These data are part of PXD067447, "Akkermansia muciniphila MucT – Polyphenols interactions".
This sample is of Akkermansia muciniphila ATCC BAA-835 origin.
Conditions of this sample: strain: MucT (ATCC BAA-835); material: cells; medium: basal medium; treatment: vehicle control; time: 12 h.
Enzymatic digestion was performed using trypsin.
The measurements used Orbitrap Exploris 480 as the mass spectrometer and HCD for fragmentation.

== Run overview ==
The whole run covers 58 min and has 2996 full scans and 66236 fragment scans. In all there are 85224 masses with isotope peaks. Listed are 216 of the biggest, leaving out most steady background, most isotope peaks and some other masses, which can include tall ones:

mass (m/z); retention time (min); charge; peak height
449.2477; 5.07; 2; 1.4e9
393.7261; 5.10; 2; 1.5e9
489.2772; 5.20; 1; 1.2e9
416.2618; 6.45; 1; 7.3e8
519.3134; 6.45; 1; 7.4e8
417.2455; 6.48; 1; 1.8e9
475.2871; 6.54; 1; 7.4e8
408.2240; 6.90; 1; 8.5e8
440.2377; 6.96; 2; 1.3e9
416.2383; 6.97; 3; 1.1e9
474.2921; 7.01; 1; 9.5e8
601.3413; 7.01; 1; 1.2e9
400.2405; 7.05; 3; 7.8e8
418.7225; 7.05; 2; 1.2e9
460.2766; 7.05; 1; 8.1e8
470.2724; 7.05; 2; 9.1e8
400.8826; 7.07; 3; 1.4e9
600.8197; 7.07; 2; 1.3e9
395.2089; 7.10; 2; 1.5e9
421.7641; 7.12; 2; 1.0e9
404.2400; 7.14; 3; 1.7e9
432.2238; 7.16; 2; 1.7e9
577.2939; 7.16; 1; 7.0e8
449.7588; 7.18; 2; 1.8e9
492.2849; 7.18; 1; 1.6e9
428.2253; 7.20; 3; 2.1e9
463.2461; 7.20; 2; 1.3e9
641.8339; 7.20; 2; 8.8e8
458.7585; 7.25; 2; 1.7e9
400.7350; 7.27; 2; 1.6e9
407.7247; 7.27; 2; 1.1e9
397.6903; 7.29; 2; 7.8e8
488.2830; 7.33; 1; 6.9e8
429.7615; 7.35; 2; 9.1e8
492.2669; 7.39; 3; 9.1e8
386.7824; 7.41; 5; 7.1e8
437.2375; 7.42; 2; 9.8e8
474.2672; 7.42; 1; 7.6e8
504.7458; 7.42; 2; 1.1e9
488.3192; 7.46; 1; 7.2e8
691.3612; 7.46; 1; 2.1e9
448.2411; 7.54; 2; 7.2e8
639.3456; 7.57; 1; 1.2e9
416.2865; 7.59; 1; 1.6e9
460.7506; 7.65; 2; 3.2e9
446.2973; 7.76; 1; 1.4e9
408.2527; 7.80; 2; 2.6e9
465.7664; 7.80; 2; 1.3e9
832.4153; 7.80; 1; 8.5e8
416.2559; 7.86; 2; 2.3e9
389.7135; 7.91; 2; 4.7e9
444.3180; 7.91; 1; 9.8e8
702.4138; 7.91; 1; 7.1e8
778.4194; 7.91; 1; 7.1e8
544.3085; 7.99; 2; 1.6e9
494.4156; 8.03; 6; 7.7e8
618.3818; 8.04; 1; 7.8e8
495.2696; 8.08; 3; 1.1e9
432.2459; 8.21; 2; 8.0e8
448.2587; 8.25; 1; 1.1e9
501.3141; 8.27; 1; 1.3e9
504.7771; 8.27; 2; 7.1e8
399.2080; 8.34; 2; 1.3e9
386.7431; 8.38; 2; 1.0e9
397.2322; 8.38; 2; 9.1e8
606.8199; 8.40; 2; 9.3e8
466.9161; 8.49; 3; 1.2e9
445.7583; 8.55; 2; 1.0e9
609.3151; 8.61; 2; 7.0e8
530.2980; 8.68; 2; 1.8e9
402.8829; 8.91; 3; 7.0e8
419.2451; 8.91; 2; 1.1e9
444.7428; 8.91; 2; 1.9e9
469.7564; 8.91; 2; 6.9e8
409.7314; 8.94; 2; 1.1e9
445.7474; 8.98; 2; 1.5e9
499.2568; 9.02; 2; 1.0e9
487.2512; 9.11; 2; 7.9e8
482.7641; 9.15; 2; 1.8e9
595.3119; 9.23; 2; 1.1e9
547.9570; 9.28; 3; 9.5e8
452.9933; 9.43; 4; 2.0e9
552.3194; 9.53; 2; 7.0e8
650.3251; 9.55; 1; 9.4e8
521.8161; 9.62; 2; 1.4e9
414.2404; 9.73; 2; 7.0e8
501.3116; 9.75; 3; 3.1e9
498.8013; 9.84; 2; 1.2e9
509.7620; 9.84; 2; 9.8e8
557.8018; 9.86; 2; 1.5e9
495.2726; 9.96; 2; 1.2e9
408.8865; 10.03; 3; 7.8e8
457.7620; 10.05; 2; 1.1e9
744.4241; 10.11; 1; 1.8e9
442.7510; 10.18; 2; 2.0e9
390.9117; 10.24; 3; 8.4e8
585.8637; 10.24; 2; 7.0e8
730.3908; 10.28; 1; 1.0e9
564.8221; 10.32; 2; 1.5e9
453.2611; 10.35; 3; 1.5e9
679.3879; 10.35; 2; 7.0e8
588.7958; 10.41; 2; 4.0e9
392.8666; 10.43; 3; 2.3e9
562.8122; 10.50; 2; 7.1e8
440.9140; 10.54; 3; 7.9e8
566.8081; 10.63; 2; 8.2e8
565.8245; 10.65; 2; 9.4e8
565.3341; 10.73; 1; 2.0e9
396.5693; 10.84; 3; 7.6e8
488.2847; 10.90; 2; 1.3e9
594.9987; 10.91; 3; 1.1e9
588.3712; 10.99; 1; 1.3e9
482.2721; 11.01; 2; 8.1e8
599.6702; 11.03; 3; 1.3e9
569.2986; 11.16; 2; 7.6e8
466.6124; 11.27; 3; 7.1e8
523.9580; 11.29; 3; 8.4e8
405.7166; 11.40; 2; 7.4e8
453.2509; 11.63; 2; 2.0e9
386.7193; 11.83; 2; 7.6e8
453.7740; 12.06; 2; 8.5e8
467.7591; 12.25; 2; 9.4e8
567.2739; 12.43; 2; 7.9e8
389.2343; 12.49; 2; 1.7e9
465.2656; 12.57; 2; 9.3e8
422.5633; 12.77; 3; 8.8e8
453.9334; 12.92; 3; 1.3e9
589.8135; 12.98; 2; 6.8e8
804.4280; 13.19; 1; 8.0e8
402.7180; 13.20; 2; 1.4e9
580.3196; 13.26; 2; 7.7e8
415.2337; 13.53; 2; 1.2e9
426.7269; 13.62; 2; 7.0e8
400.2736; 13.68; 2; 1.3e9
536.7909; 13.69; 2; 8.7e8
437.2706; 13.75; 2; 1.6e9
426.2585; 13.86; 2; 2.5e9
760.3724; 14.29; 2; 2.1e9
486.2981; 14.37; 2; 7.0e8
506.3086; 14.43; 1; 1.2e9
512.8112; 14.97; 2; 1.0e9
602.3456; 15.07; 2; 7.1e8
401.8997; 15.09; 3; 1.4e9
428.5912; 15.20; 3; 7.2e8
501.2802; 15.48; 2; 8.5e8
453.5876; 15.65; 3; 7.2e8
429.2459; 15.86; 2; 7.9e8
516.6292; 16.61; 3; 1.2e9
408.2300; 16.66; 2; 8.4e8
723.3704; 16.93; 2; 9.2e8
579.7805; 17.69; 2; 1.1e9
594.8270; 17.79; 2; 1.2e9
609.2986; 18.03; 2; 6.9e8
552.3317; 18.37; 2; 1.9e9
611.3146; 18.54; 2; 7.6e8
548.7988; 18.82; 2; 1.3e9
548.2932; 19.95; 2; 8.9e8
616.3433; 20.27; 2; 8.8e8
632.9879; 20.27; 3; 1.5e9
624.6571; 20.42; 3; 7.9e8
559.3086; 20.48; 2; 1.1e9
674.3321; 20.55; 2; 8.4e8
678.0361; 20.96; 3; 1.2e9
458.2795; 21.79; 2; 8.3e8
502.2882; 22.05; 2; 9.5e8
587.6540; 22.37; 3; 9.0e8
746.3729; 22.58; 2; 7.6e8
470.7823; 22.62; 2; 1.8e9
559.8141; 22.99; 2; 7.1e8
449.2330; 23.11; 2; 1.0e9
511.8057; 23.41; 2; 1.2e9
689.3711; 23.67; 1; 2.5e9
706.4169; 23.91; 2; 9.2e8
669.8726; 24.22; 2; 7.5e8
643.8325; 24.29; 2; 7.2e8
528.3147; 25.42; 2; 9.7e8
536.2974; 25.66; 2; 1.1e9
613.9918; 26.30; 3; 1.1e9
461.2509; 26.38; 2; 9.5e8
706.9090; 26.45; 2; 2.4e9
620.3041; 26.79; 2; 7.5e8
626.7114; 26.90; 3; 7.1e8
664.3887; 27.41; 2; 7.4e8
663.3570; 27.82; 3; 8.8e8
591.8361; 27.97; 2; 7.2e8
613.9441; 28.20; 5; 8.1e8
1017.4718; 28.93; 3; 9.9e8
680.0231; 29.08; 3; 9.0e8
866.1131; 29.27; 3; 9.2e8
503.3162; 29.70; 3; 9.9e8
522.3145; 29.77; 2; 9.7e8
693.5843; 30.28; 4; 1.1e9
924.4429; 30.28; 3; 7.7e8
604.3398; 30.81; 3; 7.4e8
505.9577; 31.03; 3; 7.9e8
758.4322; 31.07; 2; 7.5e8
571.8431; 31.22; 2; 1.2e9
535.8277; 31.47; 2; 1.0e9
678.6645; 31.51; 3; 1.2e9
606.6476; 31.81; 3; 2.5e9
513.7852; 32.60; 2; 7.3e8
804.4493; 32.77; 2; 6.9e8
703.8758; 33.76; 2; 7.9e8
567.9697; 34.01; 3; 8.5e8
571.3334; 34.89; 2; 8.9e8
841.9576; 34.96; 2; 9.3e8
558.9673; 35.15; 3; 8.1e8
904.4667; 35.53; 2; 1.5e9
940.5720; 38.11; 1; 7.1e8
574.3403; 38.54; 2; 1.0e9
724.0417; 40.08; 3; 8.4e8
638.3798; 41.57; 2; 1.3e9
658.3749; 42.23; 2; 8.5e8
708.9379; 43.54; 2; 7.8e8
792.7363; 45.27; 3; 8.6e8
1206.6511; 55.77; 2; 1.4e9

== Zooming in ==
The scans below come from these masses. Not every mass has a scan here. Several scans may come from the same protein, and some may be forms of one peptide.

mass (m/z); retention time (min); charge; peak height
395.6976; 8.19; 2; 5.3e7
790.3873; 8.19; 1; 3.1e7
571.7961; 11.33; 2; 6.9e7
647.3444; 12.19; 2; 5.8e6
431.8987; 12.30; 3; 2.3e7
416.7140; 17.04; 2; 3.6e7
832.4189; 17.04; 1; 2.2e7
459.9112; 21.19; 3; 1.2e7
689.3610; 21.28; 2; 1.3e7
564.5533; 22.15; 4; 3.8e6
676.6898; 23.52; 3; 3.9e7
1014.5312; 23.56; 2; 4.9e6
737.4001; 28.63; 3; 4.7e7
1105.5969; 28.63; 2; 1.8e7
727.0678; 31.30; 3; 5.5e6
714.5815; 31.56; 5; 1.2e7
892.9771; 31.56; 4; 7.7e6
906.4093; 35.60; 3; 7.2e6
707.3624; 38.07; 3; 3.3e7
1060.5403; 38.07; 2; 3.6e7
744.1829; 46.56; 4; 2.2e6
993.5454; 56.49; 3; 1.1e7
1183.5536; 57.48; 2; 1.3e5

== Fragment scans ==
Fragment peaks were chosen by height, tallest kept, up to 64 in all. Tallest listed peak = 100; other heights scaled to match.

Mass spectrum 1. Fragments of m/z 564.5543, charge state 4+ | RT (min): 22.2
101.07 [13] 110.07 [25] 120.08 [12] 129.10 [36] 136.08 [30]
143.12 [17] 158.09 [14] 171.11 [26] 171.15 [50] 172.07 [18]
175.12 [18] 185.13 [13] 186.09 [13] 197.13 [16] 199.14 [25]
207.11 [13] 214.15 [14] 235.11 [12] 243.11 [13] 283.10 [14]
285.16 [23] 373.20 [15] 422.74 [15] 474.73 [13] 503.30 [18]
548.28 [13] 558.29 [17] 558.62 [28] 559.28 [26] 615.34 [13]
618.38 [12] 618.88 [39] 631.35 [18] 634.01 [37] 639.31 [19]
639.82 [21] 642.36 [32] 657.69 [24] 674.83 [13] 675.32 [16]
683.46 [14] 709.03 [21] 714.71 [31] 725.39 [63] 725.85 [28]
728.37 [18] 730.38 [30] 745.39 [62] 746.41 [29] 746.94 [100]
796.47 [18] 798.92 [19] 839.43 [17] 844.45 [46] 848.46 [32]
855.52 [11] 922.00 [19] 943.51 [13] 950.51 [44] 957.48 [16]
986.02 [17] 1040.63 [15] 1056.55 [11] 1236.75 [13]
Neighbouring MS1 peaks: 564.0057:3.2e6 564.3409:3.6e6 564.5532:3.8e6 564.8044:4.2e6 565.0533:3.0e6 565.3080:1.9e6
Ions assigned:
- y(1) +R, 175.12
- y(4) +EKA, 503.30
- y(5) +Q, 631.35
- y(6) +N, 745.39
- y(6)^2+, 373.20
- y(7)^2+ +V, 422.74
- y(14)^2+, 798.92
- y(15)^2+ +V, 848.46
- y(16)^2+ +F, 922.00
- y(17)^2+ +G, 950.51
- y(17)^3+, 634.01
- y(18)^2+ +A, 986.02
- y(18)^3+, 657.69
- y(20)^3+ +GN, 714.71
- b(2) +LG, 171.11
- b(3) +N, 285.16
- y(1)-NH3, 158.09
- y(6)-NH3, 728.37
- b(11)-NH3^2+, 548.28
- a(2), 143.12
- internal-VV-CO, 171.15
- internal-GN, 172.07
- internal-NA, 186.09
- internal-VV, 199.14
- internal-NQ, 243.11
- immonium Q, 101.07
- immonium F, 120.08
Rank 1: LGNAGFVERAPAEVVNQEKAR, 99%

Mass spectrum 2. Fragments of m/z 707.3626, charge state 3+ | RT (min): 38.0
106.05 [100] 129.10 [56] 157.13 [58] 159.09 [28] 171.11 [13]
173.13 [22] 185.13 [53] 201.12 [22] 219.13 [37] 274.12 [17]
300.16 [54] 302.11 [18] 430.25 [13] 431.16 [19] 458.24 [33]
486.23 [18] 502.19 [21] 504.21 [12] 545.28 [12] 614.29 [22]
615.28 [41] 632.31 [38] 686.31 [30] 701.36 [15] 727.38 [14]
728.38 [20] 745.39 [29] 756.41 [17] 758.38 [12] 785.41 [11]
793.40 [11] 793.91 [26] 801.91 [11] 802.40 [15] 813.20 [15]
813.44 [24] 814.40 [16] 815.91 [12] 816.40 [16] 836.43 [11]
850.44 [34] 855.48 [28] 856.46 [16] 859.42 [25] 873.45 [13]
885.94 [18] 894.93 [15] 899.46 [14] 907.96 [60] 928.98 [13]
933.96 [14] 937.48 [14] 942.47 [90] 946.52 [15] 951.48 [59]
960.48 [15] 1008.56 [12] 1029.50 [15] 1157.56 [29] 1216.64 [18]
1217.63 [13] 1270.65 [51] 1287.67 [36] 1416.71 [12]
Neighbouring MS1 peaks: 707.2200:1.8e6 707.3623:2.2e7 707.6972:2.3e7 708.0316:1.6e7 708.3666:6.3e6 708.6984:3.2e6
Ions assigned:
- y(1) +S, 106.05
- y(2) +L, 219.13
- y(8), 850.44
- b(2) +LA, 185.13
- b(3) +D, 300.16
- b(4) +W, 486.23
- b(5) +E, 615.28
- b(6) +A, 686.31
- b(7) +K, 814.40
- b(8) +Q, 942.47
- b(9) +S, 1029.50
- b(10) +Q, 1157.56
- b(11) +L, 1270.65
- b(13)^2+ +KG, 728.38
- b(14)^2+ +M, 793.91
- b(16)^2+ +LD, 907.96
- b(17)^2+ +S, 951.48
- y(2)-H2O, 201.12
- a(2), 157.13
- a(4), 458.24
- p-H2O^3+, 701.36
- internal-DW-CO, 274.12
- internal-DW, 302.11
- internal-LKGM, 430.25
- internal-DWE, 431.16
- internal-ADWE, 502.19
- immonium W, 159.09
Rank 1: LADWEAKQSQLKGMLDSLS, 99%

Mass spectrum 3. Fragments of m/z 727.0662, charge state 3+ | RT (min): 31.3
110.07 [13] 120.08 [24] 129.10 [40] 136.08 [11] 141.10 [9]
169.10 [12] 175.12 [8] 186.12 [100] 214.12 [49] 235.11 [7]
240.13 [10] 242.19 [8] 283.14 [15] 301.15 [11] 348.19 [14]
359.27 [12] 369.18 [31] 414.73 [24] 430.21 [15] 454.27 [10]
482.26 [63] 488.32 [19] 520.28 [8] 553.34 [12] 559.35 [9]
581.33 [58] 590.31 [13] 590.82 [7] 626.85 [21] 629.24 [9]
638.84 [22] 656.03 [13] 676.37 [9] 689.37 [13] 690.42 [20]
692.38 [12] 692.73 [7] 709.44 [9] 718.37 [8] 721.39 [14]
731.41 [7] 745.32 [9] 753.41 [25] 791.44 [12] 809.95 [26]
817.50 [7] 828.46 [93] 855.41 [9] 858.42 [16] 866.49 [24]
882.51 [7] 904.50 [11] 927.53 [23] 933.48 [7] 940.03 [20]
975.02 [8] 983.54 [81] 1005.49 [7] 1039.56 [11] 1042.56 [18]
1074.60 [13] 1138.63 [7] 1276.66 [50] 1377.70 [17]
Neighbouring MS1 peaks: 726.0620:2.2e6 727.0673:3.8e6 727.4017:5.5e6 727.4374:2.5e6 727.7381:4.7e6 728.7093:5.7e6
Ions assigned:
- y(1) +R, 175.12
- y(4) +ILS, 488.32
- y(6) +QD, 731.41
- y(7) +P, 828.46
- y(7)^2+, 414.73
- y(8) +V, 927.53
- y(9) +D, 1042.56
- y(10)^2+ +H, 590.31
- y(11) +P, 1276.66
- y(11)^2+, 638.84
- y(12) +T, 1377.70
- y(12)^2+, 689.37
- y(13)^2+ +K, 753.41
- y(14)^2+ +L, 809.95
- y(15)^2+ +I, 866.49
- y(16)^2+ +F, 940.03
- y(17)^2+ +S, 983.54
- b(2) +NV, 214.12
- b(3) +S, 301.15
- b(11)^2+, 626.85
- b(12)^2+ +V, 676.37
- y(17)-NH3^2+, 975.02
- b(3)-H2O, 283.14
- b(4)-H2O, 430.21
- a(2), 186.12
- p-NH3^3+, 721.39
- internal-SF, 235.11
- internal-LK, 242.19
- internal-SFI, 348.19
- immonium H, 110.07
- immonium F, 120.08
Rank 1: NVSFILKTPHDVPQDILSR, 99%

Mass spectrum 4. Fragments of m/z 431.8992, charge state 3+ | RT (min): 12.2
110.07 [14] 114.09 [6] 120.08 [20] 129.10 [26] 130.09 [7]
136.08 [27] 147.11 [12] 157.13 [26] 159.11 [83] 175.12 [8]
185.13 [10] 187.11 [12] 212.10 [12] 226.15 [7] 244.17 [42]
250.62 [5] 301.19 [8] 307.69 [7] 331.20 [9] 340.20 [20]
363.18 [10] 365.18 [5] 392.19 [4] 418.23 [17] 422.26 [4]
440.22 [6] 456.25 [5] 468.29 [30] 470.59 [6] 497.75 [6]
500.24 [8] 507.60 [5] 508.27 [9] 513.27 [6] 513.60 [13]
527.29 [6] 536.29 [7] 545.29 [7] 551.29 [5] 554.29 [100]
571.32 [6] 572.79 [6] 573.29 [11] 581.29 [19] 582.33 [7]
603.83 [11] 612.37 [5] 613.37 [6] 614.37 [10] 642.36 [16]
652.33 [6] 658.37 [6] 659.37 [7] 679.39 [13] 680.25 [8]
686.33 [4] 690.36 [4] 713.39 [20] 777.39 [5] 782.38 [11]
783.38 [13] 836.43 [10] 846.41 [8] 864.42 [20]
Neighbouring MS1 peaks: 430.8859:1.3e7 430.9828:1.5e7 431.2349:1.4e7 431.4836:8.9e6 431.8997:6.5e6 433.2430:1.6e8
Ions assigned:
- y(1) +K, 147.11
- y(2) +P, 244.17
- y(3) +S, 331.20
- y(4) +S, 418.23
- y(5) +Y, 581.29
- y(6) +A, 652.33
- y(9)^2+ +RDA, 497.75
- y(10)^2+ +I, 554.29
- y(11)^2+ +V, 603.83
- b(2) +SV, 187.11
- b(5) +IRD, 571.32
- b(6) +A, 642.36
- b(7) +A, 713.39
- y(1)-H2O, 129.10
- y(1)-NH3, 130.09
- y(2)-H2O, 226.15
- y(10)-H2O^2+, 545.29
- a(2), 159.11
- internal-IRDA, 456.25
- immonium Y, 136.08
Rank 1: SVIRDAAYSSPK, 99%

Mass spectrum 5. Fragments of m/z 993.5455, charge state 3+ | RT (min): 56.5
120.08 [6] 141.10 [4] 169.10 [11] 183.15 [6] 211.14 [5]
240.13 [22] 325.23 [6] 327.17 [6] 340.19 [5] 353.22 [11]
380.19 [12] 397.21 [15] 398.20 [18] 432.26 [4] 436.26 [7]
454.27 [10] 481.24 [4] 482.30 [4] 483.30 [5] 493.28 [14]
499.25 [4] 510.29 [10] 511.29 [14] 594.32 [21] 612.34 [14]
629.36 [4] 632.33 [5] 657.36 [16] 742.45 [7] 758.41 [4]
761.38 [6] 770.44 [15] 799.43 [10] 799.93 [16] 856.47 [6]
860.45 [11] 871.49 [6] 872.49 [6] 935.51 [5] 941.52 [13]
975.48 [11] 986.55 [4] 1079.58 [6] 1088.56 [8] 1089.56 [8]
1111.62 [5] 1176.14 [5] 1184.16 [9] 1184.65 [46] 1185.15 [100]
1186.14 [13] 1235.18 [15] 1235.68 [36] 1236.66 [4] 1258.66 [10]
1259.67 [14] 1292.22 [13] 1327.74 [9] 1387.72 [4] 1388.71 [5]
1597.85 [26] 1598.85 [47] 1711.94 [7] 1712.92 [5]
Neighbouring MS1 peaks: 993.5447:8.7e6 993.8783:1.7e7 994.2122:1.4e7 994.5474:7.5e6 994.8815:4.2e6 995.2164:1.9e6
Ions assigned:
- y(3) +KER, 432.26
- y(5) +AE, 632.33
- y(6) +E, 761.38
- y(7) +V, 860.45
- y(8) +D, 975.48
- y(9) +I, 1088.56
- y(11) +GL, 1258.66
- y(12) +E, 1387.72
- y(14) +PL, 1597.85
- y(14)^2+, 799.43
- y(21)^2+, 1184.16
- b(4), 327.17
- b(5) +A, 398.20
- b(6) +L, 511.29
- b(7) +T, 612.34
- b(5)-H2O, 380.19
- b(6)-H2O, 493.28
- b(7)-H2O, 594.32
- a(6), 483.30
- internal-PAA, 240.13
- internal-PLE, 340.19
- internal-PAAL, 353.22
- internal-PLGE, 397.21
- internal-PAALT, 454.27
- internal-PLGEL, 510.29
- internal-PLGELF, 657.36
- immonium F, 120.08
- y(14)^2+ 13C, 799.93
- y(9) 13C, 1089.56
- y(11) 13C, 1259.67
- y(14) 13C, 1598.85
Rank 1: GTPAALTPLGELFLPLEGLIDVEAEKER, 90%

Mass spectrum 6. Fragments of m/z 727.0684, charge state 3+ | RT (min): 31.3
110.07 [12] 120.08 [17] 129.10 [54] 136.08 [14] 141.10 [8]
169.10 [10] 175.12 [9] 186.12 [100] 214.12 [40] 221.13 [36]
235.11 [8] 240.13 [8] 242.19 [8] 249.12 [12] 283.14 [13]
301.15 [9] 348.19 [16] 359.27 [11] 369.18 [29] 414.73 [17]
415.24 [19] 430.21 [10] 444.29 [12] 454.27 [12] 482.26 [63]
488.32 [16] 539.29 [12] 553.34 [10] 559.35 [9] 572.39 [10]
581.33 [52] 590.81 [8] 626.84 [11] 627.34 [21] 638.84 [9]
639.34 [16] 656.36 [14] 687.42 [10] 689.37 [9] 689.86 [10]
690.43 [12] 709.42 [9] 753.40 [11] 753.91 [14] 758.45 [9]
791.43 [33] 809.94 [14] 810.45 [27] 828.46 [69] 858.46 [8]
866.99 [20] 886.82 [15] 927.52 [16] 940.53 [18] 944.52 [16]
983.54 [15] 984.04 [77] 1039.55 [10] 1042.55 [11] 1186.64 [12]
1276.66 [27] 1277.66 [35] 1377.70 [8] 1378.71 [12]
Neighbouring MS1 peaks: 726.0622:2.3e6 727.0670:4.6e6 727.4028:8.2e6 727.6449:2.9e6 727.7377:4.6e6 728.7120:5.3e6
The same precursor as scan 3 and at about the same time. Shared peaks include scan 3's y(8), y(9), y(11), y(11)^2+, y(12), y(13)^2+, y(14)^2+ and y(17)^2+.
Ions assigned:
- y(1) +R, 175.12
- y(4) +ILS, 488.32
- y(7) +PQD, 828.46
- y(7)^2+, 414.73
- y(8) +V, 927.52
- y(9) +D, 1042.55
- y(11) +PH, 1276.66
- y(11)^2+, 638.84
- y(12) +T, 1377.70
- y(13)^2+ +K, 753.40
- y(14)^2+ +L, 809.94
- y(17)^2+ +SFI, 983.54
- b(2) +NV, 214.12
- b(3) +S, 301.15
- b(11)^2+, 626.84
- y(7)-H2O, 810.45
- b(3)-H2O, 283.14
- b(4)-H2O, 430.21
- a(2), 186.12
- internal-SFI, 348.19
- immonium H, 110.07
- immonium F, 120.08
- y(13)^2+ 13C, 753.91
- y(11) 13C, 1277.66
- y(12) 13C, 1378.71
Rank 1: NVSFILKTPHDVPQDILSR, 99%
Likely co-fragmented peptide: TFSAKPQEVERKWYVIDAADKVLGR [z=4] - b(2) 249.12, y(4) 444.29, y(5) 572.39, y(6) 687.42, y(7) 758.45, y(9) 944.52

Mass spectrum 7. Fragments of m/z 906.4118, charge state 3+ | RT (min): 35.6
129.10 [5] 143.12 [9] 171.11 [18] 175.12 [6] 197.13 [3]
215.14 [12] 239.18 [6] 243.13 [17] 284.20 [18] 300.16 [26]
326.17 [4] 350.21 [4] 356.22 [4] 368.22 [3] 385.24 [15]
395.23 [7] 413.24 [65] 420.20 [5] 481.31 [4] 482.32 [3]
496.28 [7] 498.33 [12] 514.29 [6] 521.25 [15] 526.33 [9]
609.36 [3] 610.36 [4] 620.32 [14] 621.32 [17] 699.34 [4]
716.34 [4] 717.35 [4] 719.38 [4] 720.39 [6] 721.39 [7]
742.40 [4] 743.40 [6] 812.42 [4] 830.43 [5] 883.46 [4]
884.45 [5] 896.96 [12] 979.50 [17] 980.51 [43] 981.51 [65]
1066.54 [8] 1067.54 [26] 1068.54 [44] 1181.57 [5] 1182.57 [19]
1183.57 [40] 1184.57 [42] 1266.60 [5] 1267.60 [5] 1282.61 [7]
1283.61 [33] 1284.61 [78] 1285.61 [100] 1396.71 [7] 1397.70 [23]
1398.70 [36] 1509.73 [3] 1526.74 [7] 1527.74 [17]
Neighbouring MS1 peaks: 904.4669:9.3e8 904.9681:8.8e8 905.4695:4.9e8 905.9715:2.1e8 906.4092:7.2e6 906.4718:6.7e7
Ions assigned: none made
Rank 1: unknown

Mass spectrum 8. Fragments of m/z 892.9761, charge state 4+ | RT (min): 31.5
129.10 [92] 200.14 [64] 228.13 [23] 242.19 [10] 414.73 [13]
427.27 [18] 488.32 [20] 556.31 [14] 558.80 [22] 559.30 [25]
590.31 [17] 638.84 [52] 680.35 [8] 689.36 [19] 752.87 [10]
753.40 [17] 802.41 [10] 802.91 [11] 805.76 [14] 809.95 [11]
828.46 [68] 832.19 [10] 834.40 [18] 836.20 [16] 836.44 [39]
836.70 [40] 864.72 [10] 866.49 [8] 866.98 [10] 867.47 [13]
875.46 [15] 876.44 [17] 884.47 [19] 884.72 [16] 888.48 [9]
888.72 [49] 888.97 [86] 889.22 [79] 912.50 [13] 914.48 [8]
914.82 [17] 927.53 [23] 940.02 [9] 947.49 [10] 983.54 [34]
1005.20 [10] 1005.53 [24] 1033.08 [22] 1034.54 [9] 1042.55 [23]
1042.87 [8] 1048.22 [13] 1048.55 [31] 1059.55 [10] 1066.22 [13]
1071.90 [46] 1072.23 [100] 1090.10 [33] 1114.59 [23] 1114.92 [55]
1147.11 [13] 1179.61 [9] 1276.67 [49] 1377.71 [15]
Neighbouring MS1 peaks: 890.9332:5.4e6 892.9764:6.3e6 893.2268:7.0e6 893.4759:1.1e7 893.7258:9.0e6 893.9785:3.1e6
Compared with scan 6, this peptide measures about 1389.69 Da heavier. Shared peaks include scan 6's y(7)^2+, y(8), y(9), y(11), y(11)^2+, y(12), y(14)^2+ and y(17)^2+.
Ions assigned:
- y(4), 488.32
- y(7) +PQD, 828.46
- y(7)^2+, 414.73
- y(8) +V, 927.53
- y(9) +D, 1042.55
- y(10) +H, 1179.61
- y(10)^2+, 590.31
- y(11) +P, 1276.67
- y(11)^2+, 638.84
- y(12) +T, 1377.71
- y(12)^2+, 689.36
- y(14)^2+ +LK, 809.95
- y(15)^2+ +I, 866.49
- y(16)^2+ +F, 940.02
- y(17)^2+ +S, 983.54
- y(18)^2+ +V, 1033.08
- y(19)^2+ +N, 1090.10
- y(24)^3+, 912.50
- y(26)^3+ +YD, 1005.20
- y(27)^3+ +E, 1048.22
- y(28)^3+ +A, 1071.90
- y(29)^3+ +K, 1114.59
- y(29)^4+, 836.20
- b(2) +NL, 228.13
- b(4) +KA, 427.27
- b(5) +E, 556.31
- b(7) +YD, 834.40
- b(8) +L, 947.49
- b(13)^2+, 752.87
- b(14)^2+ +V, 802.41
- b(20)^2+, 1147.11
- b(24)^3+, 914.48
- y(12)-H2O^2+, 680.35
- a(2), 200.14
- p-H2O^4+, 888.48
- p-NH3^4+, 888.72
- internal-LK, 242.19
- b(14)^2+ 13C, 802.91
- y(29)^4+ 13C, 836.44
- y(29)^4+ 13C2, 836.70
- p-NH3^4+ 13C, 888.97
- p-NH3^4+ 13C2, 889.22
- b(24)^3+ 13C, 914.82
- y(26)^3+ 13C, 1005.53
- y(27)^3+ 13C, 1048.55
- y(28)^3+ 13C, 1072.23
- y(29)^3+ 13C, 1114.92
Rank 1: NLKAEYDLSNNKNVSFILKTPHDVPQDILSR, 99%

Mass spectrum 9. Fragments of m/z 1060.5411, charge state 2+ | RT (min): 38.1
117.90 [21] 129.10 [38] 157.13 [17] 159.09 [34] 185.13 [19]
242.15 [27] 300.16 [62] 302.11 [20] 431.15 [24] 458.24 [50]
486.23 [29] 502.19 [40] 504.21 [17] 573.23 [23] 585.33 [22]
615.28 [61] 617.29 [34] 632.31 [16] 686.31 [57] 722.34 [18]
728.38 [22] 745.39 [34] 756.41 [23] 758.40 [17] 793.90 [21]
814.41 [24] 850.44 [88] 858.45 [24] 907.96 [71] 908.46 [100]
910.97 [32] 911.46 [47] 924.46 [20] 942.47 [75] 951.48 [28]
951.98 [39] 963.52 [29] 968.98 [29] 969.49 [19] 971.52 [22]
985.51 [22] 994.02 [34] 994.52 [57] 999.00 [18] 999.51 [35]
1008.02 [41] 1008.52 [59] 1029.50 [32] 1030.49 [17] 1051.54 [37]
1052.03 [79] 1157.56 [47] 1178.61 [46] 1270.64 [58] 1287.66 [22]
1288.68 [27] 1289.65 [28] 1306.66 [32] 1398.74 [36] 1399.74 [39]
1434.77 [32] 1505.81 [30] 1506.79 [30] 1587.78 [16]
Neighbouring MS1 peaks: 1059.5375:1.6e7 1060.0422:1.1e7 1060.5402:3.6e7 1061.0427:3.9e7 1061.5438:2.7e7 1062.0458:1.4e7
The same neutral mass as scan 2, at another charge and at about the same time. Recurring here: scan 2's b(9), b(10), b(11), b(13)^2+, b(14)^2+, b(16)^2+, b(17)^2+ and y(8).
Ions assigned:
- y(7), 722.34
- y(8) +K, 850.44
- y(9) +L, 963.52
- y(11) +SQ, 1178.61
- y(12) +Q, 1306.66
- y(13) +K, 1434.77
- y(14) +A, 1505.81
- y(16)^2+ +WE, 910.97
- b(2) +LA, 185.13
- b(3) +D, 300.16
- b(4) +W, 486.23
- b(5) +E, 615.28
- b(6) +A, 686.31
- b(7) +K, 814.41
- b(8) +Q, 942.47
- b(9) +S, 1029.50
- b(10) +Q, 1157.56
- b(11) +L, 1270.64
- b(12) +K, 1398.74
- b(13)^2+ +G, 728.38
- b(14)^2+ +M, 793.90
- b(16)^2+ +LD, 907.96
- b(17)^2+ +S, 951.48
- b(18)^2+ +L, 1008.02
- y(12)-NH3, 1289.65
- b(8)-H2O, 924.46
- b(18)-H2O^2+, 999.00
- b(18)-NH3^2+, 999.51
- a(2), 157.13
- a(4), 458.24
- p-H2O^2+, 1051.54
- p-NH3^2+, 1052.03
- internal-QL, 242.15
- internal-DW, 302.11
- internal-DWE, 431.15
- internal-ADWE, 502.19
- immonium W, 159.09
- b(16)^2+ 13C, 908.46
- b(17)^2+ 13C, 951.98
- b(18)^2+ 13C, 1008.52
- b(12) 13C, 1399.74
Rank 1: LADWEAKQSQLKGMLDSLS, 99%

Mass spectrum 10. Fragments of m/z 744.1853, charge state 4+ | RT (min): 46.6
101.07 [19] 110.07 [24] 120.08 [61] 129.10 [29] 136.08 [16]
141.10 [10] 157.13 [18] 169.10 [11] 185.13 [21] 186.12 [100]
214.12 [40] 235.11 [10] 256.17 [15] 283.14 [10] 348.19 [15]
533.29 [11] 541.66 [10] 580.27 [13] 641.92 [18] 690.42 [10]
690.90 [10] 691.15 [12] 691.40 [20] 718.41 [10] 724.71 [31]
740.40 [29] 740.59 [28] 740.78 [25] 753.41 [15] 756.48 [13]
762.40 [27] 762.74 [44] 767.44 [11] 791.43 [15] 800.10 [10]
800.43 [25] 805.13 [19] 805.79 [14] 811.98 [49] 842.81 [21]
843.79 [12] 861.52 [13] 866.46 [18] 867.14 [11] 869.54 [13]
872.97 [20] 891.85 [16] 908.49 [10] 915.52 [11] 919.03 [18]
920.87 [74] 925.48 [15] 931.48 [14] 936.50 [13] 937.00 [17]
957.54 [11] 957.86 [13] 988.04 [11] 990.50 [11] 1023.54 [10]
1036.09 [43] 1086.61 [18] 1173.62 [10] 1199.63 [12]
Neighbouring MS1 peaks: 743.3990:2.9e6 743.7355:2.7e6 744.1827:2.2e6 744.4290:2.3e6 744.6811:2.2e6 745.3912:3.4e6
Against scan 6, this peptide measures about 794.53 Da heavier. Shared peaks include scan 6's b(2). Shifted by that mass, divided by the ion's charge: that scan's y(7)^2+ to 811.98 (y(15)^2+ here), y(11)^2+ to 1036.09 (y(19)^2+ here).
Ions assigned:
- y(12)^2+, 641.92
- y(15)^2+ +PQD, 811.98
- y(15)^3+, 541.66
- y(16)^2+ +V, 861.52
- y(17)^2+ +D, 919.03
- y(19)^2+ +PH, 1036.09
- y(20)^2+ +T, 1086.61
- y(21)^3+ +K, 767.44
- y(22)^3+ +L, 805.13
- y(24)^3+ +FI, 891.85
- y(25)^3+ +S, 920.87
- y(25)^4+, 690.90
- b(2) +NV, 214.12
- y(1)-H2O, 129.10
- y(13)-H2O^2+, 690.42
- b(3)-H2O, 283.14
- a(2), 186.12
- internal-LA-CO, 157.13
- internal-LA, 185.13
- internal-SF, 235.11
- internal-SFI, 348.19
- immonium Q, 101.07
- immonium H, 110.07
- immonium F, 120.08
- y(25)^4+ 13C, 691.15
- y(25)^4+ 13C2, 691.40
Rank 1: NVSFILKTPHDVPQDILSRLAILANAK, 90%

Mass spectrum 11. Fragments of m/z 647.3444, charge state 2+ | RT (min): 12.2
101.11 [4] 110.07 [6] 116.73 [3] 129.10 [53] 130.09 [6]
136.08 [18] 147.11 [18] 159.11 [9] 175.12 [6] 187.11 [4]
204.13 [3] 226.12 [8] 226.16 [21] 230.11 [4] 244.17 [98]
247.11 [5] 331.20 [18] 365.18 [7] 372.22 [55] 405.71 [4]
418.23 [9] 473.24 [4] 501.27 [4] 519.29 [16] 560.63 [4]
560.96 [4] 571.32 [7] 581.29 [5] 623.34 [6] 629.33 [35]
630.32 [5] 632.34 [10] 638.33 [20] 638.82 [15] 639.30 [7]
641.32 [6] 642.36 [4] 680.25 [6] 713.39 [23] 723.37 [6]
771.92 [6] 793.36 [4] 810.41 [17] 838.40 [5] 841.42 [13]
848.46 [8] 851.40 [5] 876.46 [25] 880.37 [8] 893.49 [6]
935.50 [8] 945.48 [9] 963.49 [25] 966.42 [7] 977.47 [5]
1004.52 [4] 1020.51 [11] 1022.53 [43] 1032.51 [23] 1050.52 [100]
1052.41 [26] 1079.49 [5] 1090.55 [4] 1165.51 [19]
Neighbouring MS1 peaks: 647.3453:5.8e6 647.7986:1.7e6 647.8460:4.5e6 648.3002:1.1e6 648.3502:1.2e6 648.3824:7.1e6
Same neutral mass as scan 4, in a different charge state and at about the same time. The peaks in common include scan 4's b(5), b(6), b(7), y(1), y(2), y(3), y(4) and y(5).
Ions assigned:
- y(1) +K, 147.11
- y(2) +P, 244.17
- y(3) +S, 331.20
- y(4) +S, 418.23
- y(5) +Y, 581.29
- y(7) +AA, 723.37
- y(8) +D, 838.40
- b(2) +SV, 187.11
- b(5) +IRD, 571.32
- b(6) +A, 642.36
- b(7) +A, 713.39
- b(8) +Y, 876.46
- b(9) +S, 963.49
- b(10) +S, 1050.52
- y(1)-H2O, 129.10
- y(1)-NH3, 130.09
- y(2)-H2O, 226.16
- y(9)-NH3, 977.47
- y(10)-NH3, 1090.55
- b(9)-H2O, 945.48
- b(9)-H2O^2+, 473.24
- b(10)-H2O, 1032.51
- a(2), 159.11
- a(8), 848.46
- a(9), 935.50
- a(10), 1022.53
- p-H2O^2+, 638.33
- immonium K, 101.11
- immonium Y, 136.08
Rank 1: SVIRDAAYSSPK, 99%

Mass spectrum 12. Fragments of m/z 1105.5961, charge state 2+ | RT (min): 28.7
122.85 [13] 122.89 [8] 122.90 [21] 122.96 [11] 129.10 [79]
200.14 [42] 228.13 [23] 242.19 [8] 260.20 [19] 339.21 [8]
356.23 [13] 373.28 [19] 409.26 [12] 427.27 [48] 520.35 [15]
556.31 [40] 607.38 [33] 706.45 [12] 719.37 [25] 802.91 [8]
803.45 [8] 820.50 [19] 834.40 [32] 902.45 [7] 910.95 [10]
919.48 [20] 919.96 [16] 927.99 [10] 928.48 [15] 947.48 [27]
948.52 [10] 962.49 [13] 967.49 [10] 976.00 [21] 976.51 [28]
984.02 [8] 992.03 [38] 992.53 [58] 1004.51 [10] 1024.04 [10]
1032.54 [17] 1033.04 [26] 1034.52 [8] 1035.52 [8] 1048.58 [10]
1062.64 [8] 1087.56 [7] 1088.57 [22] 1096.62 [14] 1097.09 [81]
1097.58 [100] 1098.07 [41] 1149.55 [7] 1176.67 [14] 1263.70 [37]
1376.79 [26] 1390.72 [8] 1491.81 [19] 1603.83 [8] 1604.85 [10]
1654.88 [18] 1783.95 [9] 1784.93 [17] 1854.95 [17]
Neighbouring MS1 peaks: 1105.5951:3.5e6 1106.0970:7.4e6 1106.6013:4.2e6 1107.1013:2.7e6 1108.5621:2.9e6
Compared with scan 8, the neutral mass is about 1358.70 Da lighter. Recurring here: scan 8's b(2), b(4), b(5), b(7) and b(8).
Ions assigned:
- y(2) +LK, 260.20
- y(3) +I, 373.28
- y(4) +F, 520.35
- y(5) +S, 607.38
- y(6) +V, 706.45
- y(7) +N, 820.50
- y(9) +NK, 1062.64
- y(10) +N, 1176.67
- y(11) +S, 1263.70
- y(12) +L, 1376.79
- y(13) +D, 1491.81
- y(14) +Y, 1654.88
- y(15) +E, 1783.95
- y(16) +A, 1854.95
- y(16)^2+, 927.99
- y(17)^2+ +K, 992.03
- y(18)^2+ +L, 1048.58
- b(2) +NL, 228.13
- b(3) +K, 356.23
- b(4) +A, 427.27
- b(5) +E, 556.31
- b(6) +Y, 719.37
- b(7) +D, 834.40
- b(8) +L, 947.48
- b(9) +S, 1034.52
- b(12) +NNK, 1390.72
- b(14) +NV, 1603.83
- b(16)^2+ +SF, 919.48
- b(17)^2+ +I, 976.00
- b(18)^2+ +L, 1032.54
- y(1)-H2O, 129.10
- y(2)-H2O, 242.19
- y(7)-NH3, 803.45
- b(3)-NH3, 339.21
- b(4)-H2O, 409.26
- b(16)-NH3^2+, 910.95
- b(17)-NH3^2+, 967.49
- b(18)-NH3^2+, 1024.04
- a(2), 200.14
- p-NH3^2+, 1097.09
- y(17)^2+ 13C, 992.53
- b(18)^2+ 13C, 1033.04
- b(9) 13C, 1035.52
Rank 1: NLKAEYDLSNNKNVSFILK, 99%

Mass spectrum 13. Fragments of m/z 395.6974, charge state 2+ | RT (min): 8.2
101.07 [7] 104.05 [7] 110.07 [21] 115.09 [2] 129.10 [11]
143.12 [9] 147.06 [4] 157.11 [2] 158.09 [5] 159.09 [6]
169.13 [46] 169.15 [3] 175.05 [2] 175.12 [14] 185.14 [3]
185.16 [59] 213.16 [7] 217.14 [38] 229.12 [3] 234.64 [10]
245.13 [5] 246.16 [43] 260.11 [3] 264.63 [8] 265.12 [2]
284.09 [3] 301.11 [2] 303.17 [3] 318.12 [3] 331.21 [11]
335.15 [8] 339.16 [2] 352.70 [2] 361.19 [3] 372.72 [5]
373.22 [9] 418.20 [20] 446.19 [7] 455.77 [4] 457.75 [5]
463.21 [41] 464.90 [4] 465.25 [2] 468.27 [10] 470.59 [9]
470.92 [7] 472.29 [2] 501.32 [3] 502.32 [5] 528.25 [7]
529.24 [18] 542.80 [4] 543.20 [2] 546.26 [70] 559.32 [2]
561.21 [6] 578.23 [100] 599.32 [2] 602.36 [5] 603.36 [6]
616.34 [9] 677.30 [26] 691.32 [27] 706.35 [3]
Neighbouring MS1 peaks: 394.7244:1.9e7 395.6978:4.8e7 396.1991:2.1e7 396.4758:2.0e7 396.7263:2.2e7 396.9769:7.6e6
Ions assigned:
- y(1) +R, 175.12
- y(2) +A, 246.16
- y(3) +D, 361.19
- y(4) +G, 418.20
- y(5) +Q, 546.26
- y(6) +M, 677.30
- b(2) +LM, 245.13
- y(1)-H2O, 157.11
- y(1)-NH3, 158.09
- y(5)-H2O, 528.25
- y(5)-NH3, 529.24
- y(5)-H2O^2+, 264.63
- y(5)-NH3^2+, 265.12
- a(2), 217.14
- internal-QGD, 301.11
- immonium Q, 101.07
- immonium M, 104.05
Rank 1: LMQGDAR, 99%

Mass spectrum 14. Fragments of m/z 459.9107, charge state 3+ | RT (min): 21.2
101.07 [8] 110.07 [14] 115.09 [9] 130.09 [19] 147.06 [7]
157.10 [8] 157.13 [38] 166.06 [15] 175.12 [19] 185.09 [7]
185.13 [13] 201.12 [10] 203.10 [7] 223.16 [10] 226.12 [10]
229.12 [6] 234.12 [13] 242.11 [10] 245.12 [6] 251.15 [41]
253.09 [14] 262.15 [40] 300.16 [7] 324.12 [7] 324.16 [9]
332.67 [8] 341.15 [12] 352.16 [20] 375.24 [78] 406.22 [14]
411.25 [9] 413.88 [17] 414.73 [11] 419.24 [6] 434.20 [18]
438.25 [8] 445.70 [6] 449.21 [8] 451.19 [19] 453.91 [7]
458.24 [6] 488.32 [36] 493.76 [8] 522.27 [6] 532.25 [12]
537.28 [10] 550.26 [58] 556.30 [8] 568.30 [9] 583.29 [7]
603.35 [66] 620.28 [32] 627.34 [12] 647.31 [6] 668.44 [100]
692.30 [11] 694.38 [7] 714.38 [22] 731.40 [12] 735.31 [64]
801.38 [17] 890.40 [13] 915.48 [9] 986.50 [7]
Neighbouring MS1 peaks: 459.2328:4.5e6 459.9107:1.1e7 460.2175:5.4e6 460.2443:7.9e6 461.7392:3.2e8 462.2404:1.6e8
Against scan 3, this peptide measures about 801.47 Da lighter. Shared peaks include that scan's y(4), y(6) and y(7)^2+.
Ions assigned:
- y(2) +SR, 262.15
- y(3) +L, 375.24
- y(4) +I, 488.32
- y(5) +D, 603.35
- y(6) +Q, 731.40
- y(7)^2+ +P, 414.73
- b(4), 451.19
- b(5) +V, 550.26
- b(6) +P, 647.31
- b(6)^2+, 324.16
- b(8) +QD, 890.40
- b(8)^2+, 445.70
- y(2)-NH3, 245.12
- y(6)-NH3, 714.38
- y(7)-NH3^2+, 406.22
- b(5)-H2O, 532.25
- a(5), 522.27
- p-H2O^3+, 453.91
- internal-PQD, 341.15
- internal-HDV, 352.16
- internal-PHDV, 449.21
- immonium Q, 101.07
- immonium H, 110.07
Rank 1: TPHDVPQDILSR, 99%
Likely co-fragmented peptide: ALDWGDSR [z=2] - b(2) 185.13, b(3) 300.16, y(4) 434.20, y(5) 620.28, y(6) 735.31

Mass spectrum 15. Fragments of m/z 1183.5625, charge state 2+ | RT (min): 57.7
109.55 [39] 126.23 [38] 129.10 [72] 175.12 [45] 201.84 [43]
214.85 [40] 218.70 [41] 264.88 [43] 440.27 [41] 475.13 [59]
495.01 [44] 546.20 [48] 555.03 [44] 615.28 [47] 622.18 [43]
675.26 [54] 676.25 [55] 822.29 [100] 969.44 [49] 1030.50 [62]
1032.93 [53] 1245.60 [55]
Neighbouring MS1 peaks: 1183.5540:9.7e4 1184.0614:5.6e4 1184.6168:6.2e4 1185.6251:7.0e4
Ions assigned: none made
Rank 1: no reliable match

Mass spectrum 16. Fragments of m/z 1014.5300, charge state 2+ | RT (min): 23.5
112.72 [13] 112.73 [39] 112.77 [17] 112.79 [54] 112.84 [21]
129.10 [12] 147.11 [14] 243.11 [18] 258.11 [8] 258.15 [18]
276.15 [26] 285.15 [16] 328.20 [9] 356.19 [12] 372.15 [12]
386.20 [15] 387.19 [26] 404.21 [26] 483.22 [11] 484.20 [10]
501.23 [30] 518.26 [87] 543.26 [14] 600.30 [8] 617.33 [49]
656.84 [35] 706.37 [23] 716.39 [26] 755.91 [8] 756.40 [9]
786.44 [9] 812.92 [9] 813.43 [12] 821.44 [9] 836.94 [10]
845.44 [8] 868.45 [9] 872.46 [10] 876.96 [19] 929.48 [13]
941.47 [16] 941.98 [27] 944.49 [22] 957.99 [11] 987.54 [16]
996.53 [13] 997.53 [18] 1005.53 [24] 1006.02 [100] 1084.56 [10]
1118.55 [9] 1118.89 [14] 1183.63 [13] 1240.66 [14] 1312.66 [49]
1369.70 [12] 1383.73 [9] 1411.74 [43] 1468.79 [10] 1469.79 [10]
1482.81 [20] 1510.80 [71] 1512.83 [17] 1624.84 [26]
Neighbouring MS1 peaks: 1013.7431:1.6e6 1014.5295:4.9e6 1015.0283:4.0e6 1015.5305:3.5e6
Relative to scan 1, the neutral mass is about 227.14 Da lighter. Recurring here: scan 1's b(3). Shifted by that mass, divided by the ion's charge: that scan's y(4) to 276.15 (y(2) here), y(5) to 404.21 (y(3) here), y(6) to 518.26 (y(4) here), y(17)^2+ to 836.94 (y(15)^2+ here), y(18)^2+ to 872.46 (y(16)^2+ here).
Ions assigned:
- y(1) +K, 147.11
- y(2) +E, 276.15
- y(3) +Q, 404.21
- y(4) +N, 518.26
- y(5) +V, 617.33
- y(6) +V, 716.39
- y(7) +E, 845.44
- y(10) +APA, 1084.56
- y(11) +R, 1240.66
- y(12) +E, 1369.70
- y(13) +V, 1468.79
- y(15)^2+ +GF, 836.94
- y(16)^2+ +A, 872.46
- y(17)^2+ +N, 929.48
- y(18)^2+ +G, 957.99
- b(3) +LGN, 285.15
- b(4) +A, 356.19
- b(9), 944.49
- b(12) +APA, 1183.63
- b(13) +E, 1312.66
- b(13)^2+, 656.84
- b(14) +V, 1411.74
- b(14)^2+, 706.37
- b(15) +V, 1510.80
- b(15)^2+, 755.91
- b(16) +N, 1624.84
- b(16)^2+, 812.92
- b(17)^2+ +Q, 876.96
- b(18)^2+ +E, 941.47
- y(1)-H2O, 129.10
- y(2)-H2O, 258.15
- y(3)-H2O, 386.20
- y(3)-NH3, 387.19
- y(4)-NH3, 501.23
- y(5)-NH3, 600.30
- b(6)-NH3, 543.26
- b(10)-H2O, 997.53
- b(17)-NH3^2+, 868.45
- a(4), 328.20
- a(14), 1383.73
- a(15), 1482.81
- p-H2O^2+, 1005.53
- p-NH3^2+, 1006.02
- internal-NQ, 243.11
- internal-QE, 258.11
- internal-NQE, 372.15
- b(15)^2+ 13C, 756.40
- b(16)^2+ 13C, 813.43
- b(18)^2+ 13C, 941.98
- y(13) 13C, 1469.79
Rank 1: LGNAGFVERAPAEVVNQEK, 99%

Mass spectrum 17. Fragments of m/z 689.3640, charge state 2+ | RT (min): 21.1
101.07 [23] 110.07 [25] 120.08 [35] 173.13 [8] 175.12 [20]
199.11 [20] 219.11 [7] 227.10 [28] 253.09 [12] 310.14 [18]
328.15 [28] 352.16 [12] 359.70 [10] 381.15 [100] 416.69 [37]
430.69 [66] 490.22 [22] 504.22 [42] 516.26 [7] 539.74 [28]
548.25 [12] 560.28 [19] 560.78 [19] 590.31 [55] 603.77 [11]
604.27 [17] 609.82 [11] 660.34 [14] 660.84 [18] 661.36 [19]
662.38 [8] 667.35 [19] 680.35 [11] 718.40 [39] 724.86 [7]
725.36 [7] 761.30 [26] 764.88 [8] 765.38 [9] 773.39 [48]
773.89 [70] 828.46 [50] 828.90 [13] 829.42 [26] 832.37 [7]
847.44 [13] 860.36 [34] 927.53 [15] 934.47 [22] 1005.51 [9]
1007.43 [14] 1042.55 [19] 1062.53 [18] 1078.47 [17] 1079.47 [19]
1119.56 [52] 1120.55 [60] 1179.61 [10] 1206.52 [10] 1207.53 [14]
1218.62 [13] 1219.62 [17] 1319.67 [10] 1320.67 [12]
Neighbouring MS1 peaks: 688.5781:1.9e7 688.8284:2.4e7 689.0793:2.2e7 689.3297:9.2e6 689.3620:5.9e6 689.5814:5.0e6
Against scan 3, the neutral mass is about 801.46 Da lighter. Shared peaks include that scan's y(1), y(7), y(8), y(9) and y(10)^2+.
Ions assigned:
- y(1) +R, 175.12
- y(7), 828.46
- y(8) +V, 927.53
- y(9) +D, 1042.55
- y(10) +H, 1179.61
- y(10)^2+, 590.31
- b(2) +TP, 199.11
- p-H2O^2+, 680.35
- immonium Q, 101.07
- immonium H, 110.07
Rank 1: TPHDVPQDILSR, 90%
Likely co-fragmented peptide: HEQHGGDVFAQPETVGGASEGPFNKR [z=4] - y(6) 718.40, b(7) 761.30, y(7) 847.44, b(8) 860.36, y(8) 934.47, y(9) 1005.51, b(9) 1007.43, y(10) 1062.53, b(10) 1078.47, y(11) 1119.56, b(11) 1206.52, y(12) 1218.62, y(13) 1319.67

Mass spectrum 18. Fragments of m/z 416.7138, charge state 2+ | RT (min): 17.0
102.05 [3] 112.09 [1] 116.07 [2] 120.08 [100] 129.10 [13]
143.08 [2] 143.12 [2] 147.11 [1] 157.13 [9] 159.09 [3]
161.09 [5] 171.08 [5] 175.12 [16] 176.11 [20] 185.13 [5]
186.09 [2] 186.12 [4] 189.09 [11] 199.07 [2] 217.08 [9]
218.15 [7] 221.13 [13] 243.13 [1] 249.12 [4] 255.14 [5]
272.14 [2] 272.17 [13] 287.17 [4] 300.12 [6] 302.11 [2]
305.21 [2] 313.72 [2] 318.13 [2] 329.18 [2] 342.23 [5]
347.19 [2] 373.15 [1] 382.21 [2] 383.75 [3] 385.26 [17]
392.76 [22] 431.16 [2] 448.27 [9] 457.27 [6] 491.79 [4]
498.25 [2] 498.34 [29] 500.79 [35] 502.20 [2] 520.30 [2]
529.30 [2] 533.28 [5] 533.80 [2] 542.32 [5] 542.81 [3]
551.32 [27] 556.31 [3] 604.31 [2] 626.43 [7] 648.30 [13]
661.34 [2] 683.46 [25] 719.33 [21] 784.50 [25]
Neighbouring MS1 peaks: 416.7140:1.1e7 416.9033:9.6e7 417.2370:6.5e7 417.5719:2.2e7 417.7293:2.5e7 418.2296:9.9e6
Ions assigned:
- y(1) +K, 147.11
- y(2) +A, 218.15
- y(3) +E, 347.19
- y(5) +DW, 648.30
- y(6) +A, 719.33
- b(2) +LA, 185.13
- y(1)-H2O, 129.10
- y(3)-H2O, 329.18
- a(2), 157.13
- immonium E, 102.05
- immonium W, 159.09
Rank 1: LADWEAK, 90%
Likely co-fragmented peptide: FTSETGKILPR [z=3] - y(1) 175.12, b(2) 249.12, y(2) 272.17, y(3) 385.26, y(4) 498.34, y(5) 626.43, y(6) 683.46, y(7) 784.50

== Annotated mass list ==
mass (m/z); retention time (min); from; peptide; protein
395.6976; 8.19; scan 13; LMQGDAR; valS
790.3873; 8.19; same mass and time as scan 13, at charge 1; LMQGDAR; valS
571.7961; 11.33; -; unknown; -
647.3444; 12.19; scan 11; SVIRDAAYSSPK; valS
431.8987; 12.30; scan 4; SVIRDAAYSSPK; valS
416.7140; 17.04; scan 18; LADWEAK; valS
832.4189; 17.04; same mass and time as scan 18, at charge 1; LADWEAK; valS
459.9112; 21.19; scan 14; TPHDVPQDILSR; valS
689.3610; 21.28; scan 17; TPHDVPQDILSR; valS
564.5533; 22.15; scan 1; LGNAGFVERAPAEVVNQEKAR; valS
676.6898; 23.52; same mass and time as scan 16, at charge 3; LGNAGFVERAPAEVVNQEK; valS
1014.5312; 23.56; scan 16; LGNAGFVERAPAEVVNQEK; valS
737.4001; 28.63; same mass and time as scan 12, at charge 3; NLKAEYDLSNNKNVSFILK; valS
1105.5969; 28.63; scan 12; NLKAEYDLSNNKNVSFILK; valS
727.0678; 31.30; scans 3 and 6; NVSFILKTPHDVPQDILSR; valS
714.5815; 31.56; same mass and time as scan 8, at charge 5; NLKAEYDLSNNKNVSFILKTPHDVPQDILSR; valS
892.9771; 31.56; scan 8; NLKAEYDLSNNKNVSFILKTPHDVPQDILSR; valS
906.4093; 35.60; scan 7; unknown; -
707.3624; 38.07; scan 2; LADWEAKQSQLKGMLDSLS; valS
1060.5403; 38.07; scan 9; LADWEAKQSQLKGMLDSLS; valS
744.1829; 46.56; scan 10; NVSFILKTPHDVPQDILSRLAILANAK; valS
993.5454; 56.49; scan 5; GTPAALTPLGELFLPLEGLIDVEAEKER; valS
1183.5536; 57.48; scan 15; unknown; -

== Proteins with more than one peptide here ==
- Scans 1, 2, 3, 4, 5, 6, 8, 9, 10, 11, 12, 13, 14, 16, 17 and 18: 12 peptides of Valine--tRNA ligase (valS, B2UMS7). These scans cover residues 595-601, 754-832 and 851-890 of its 890 residues.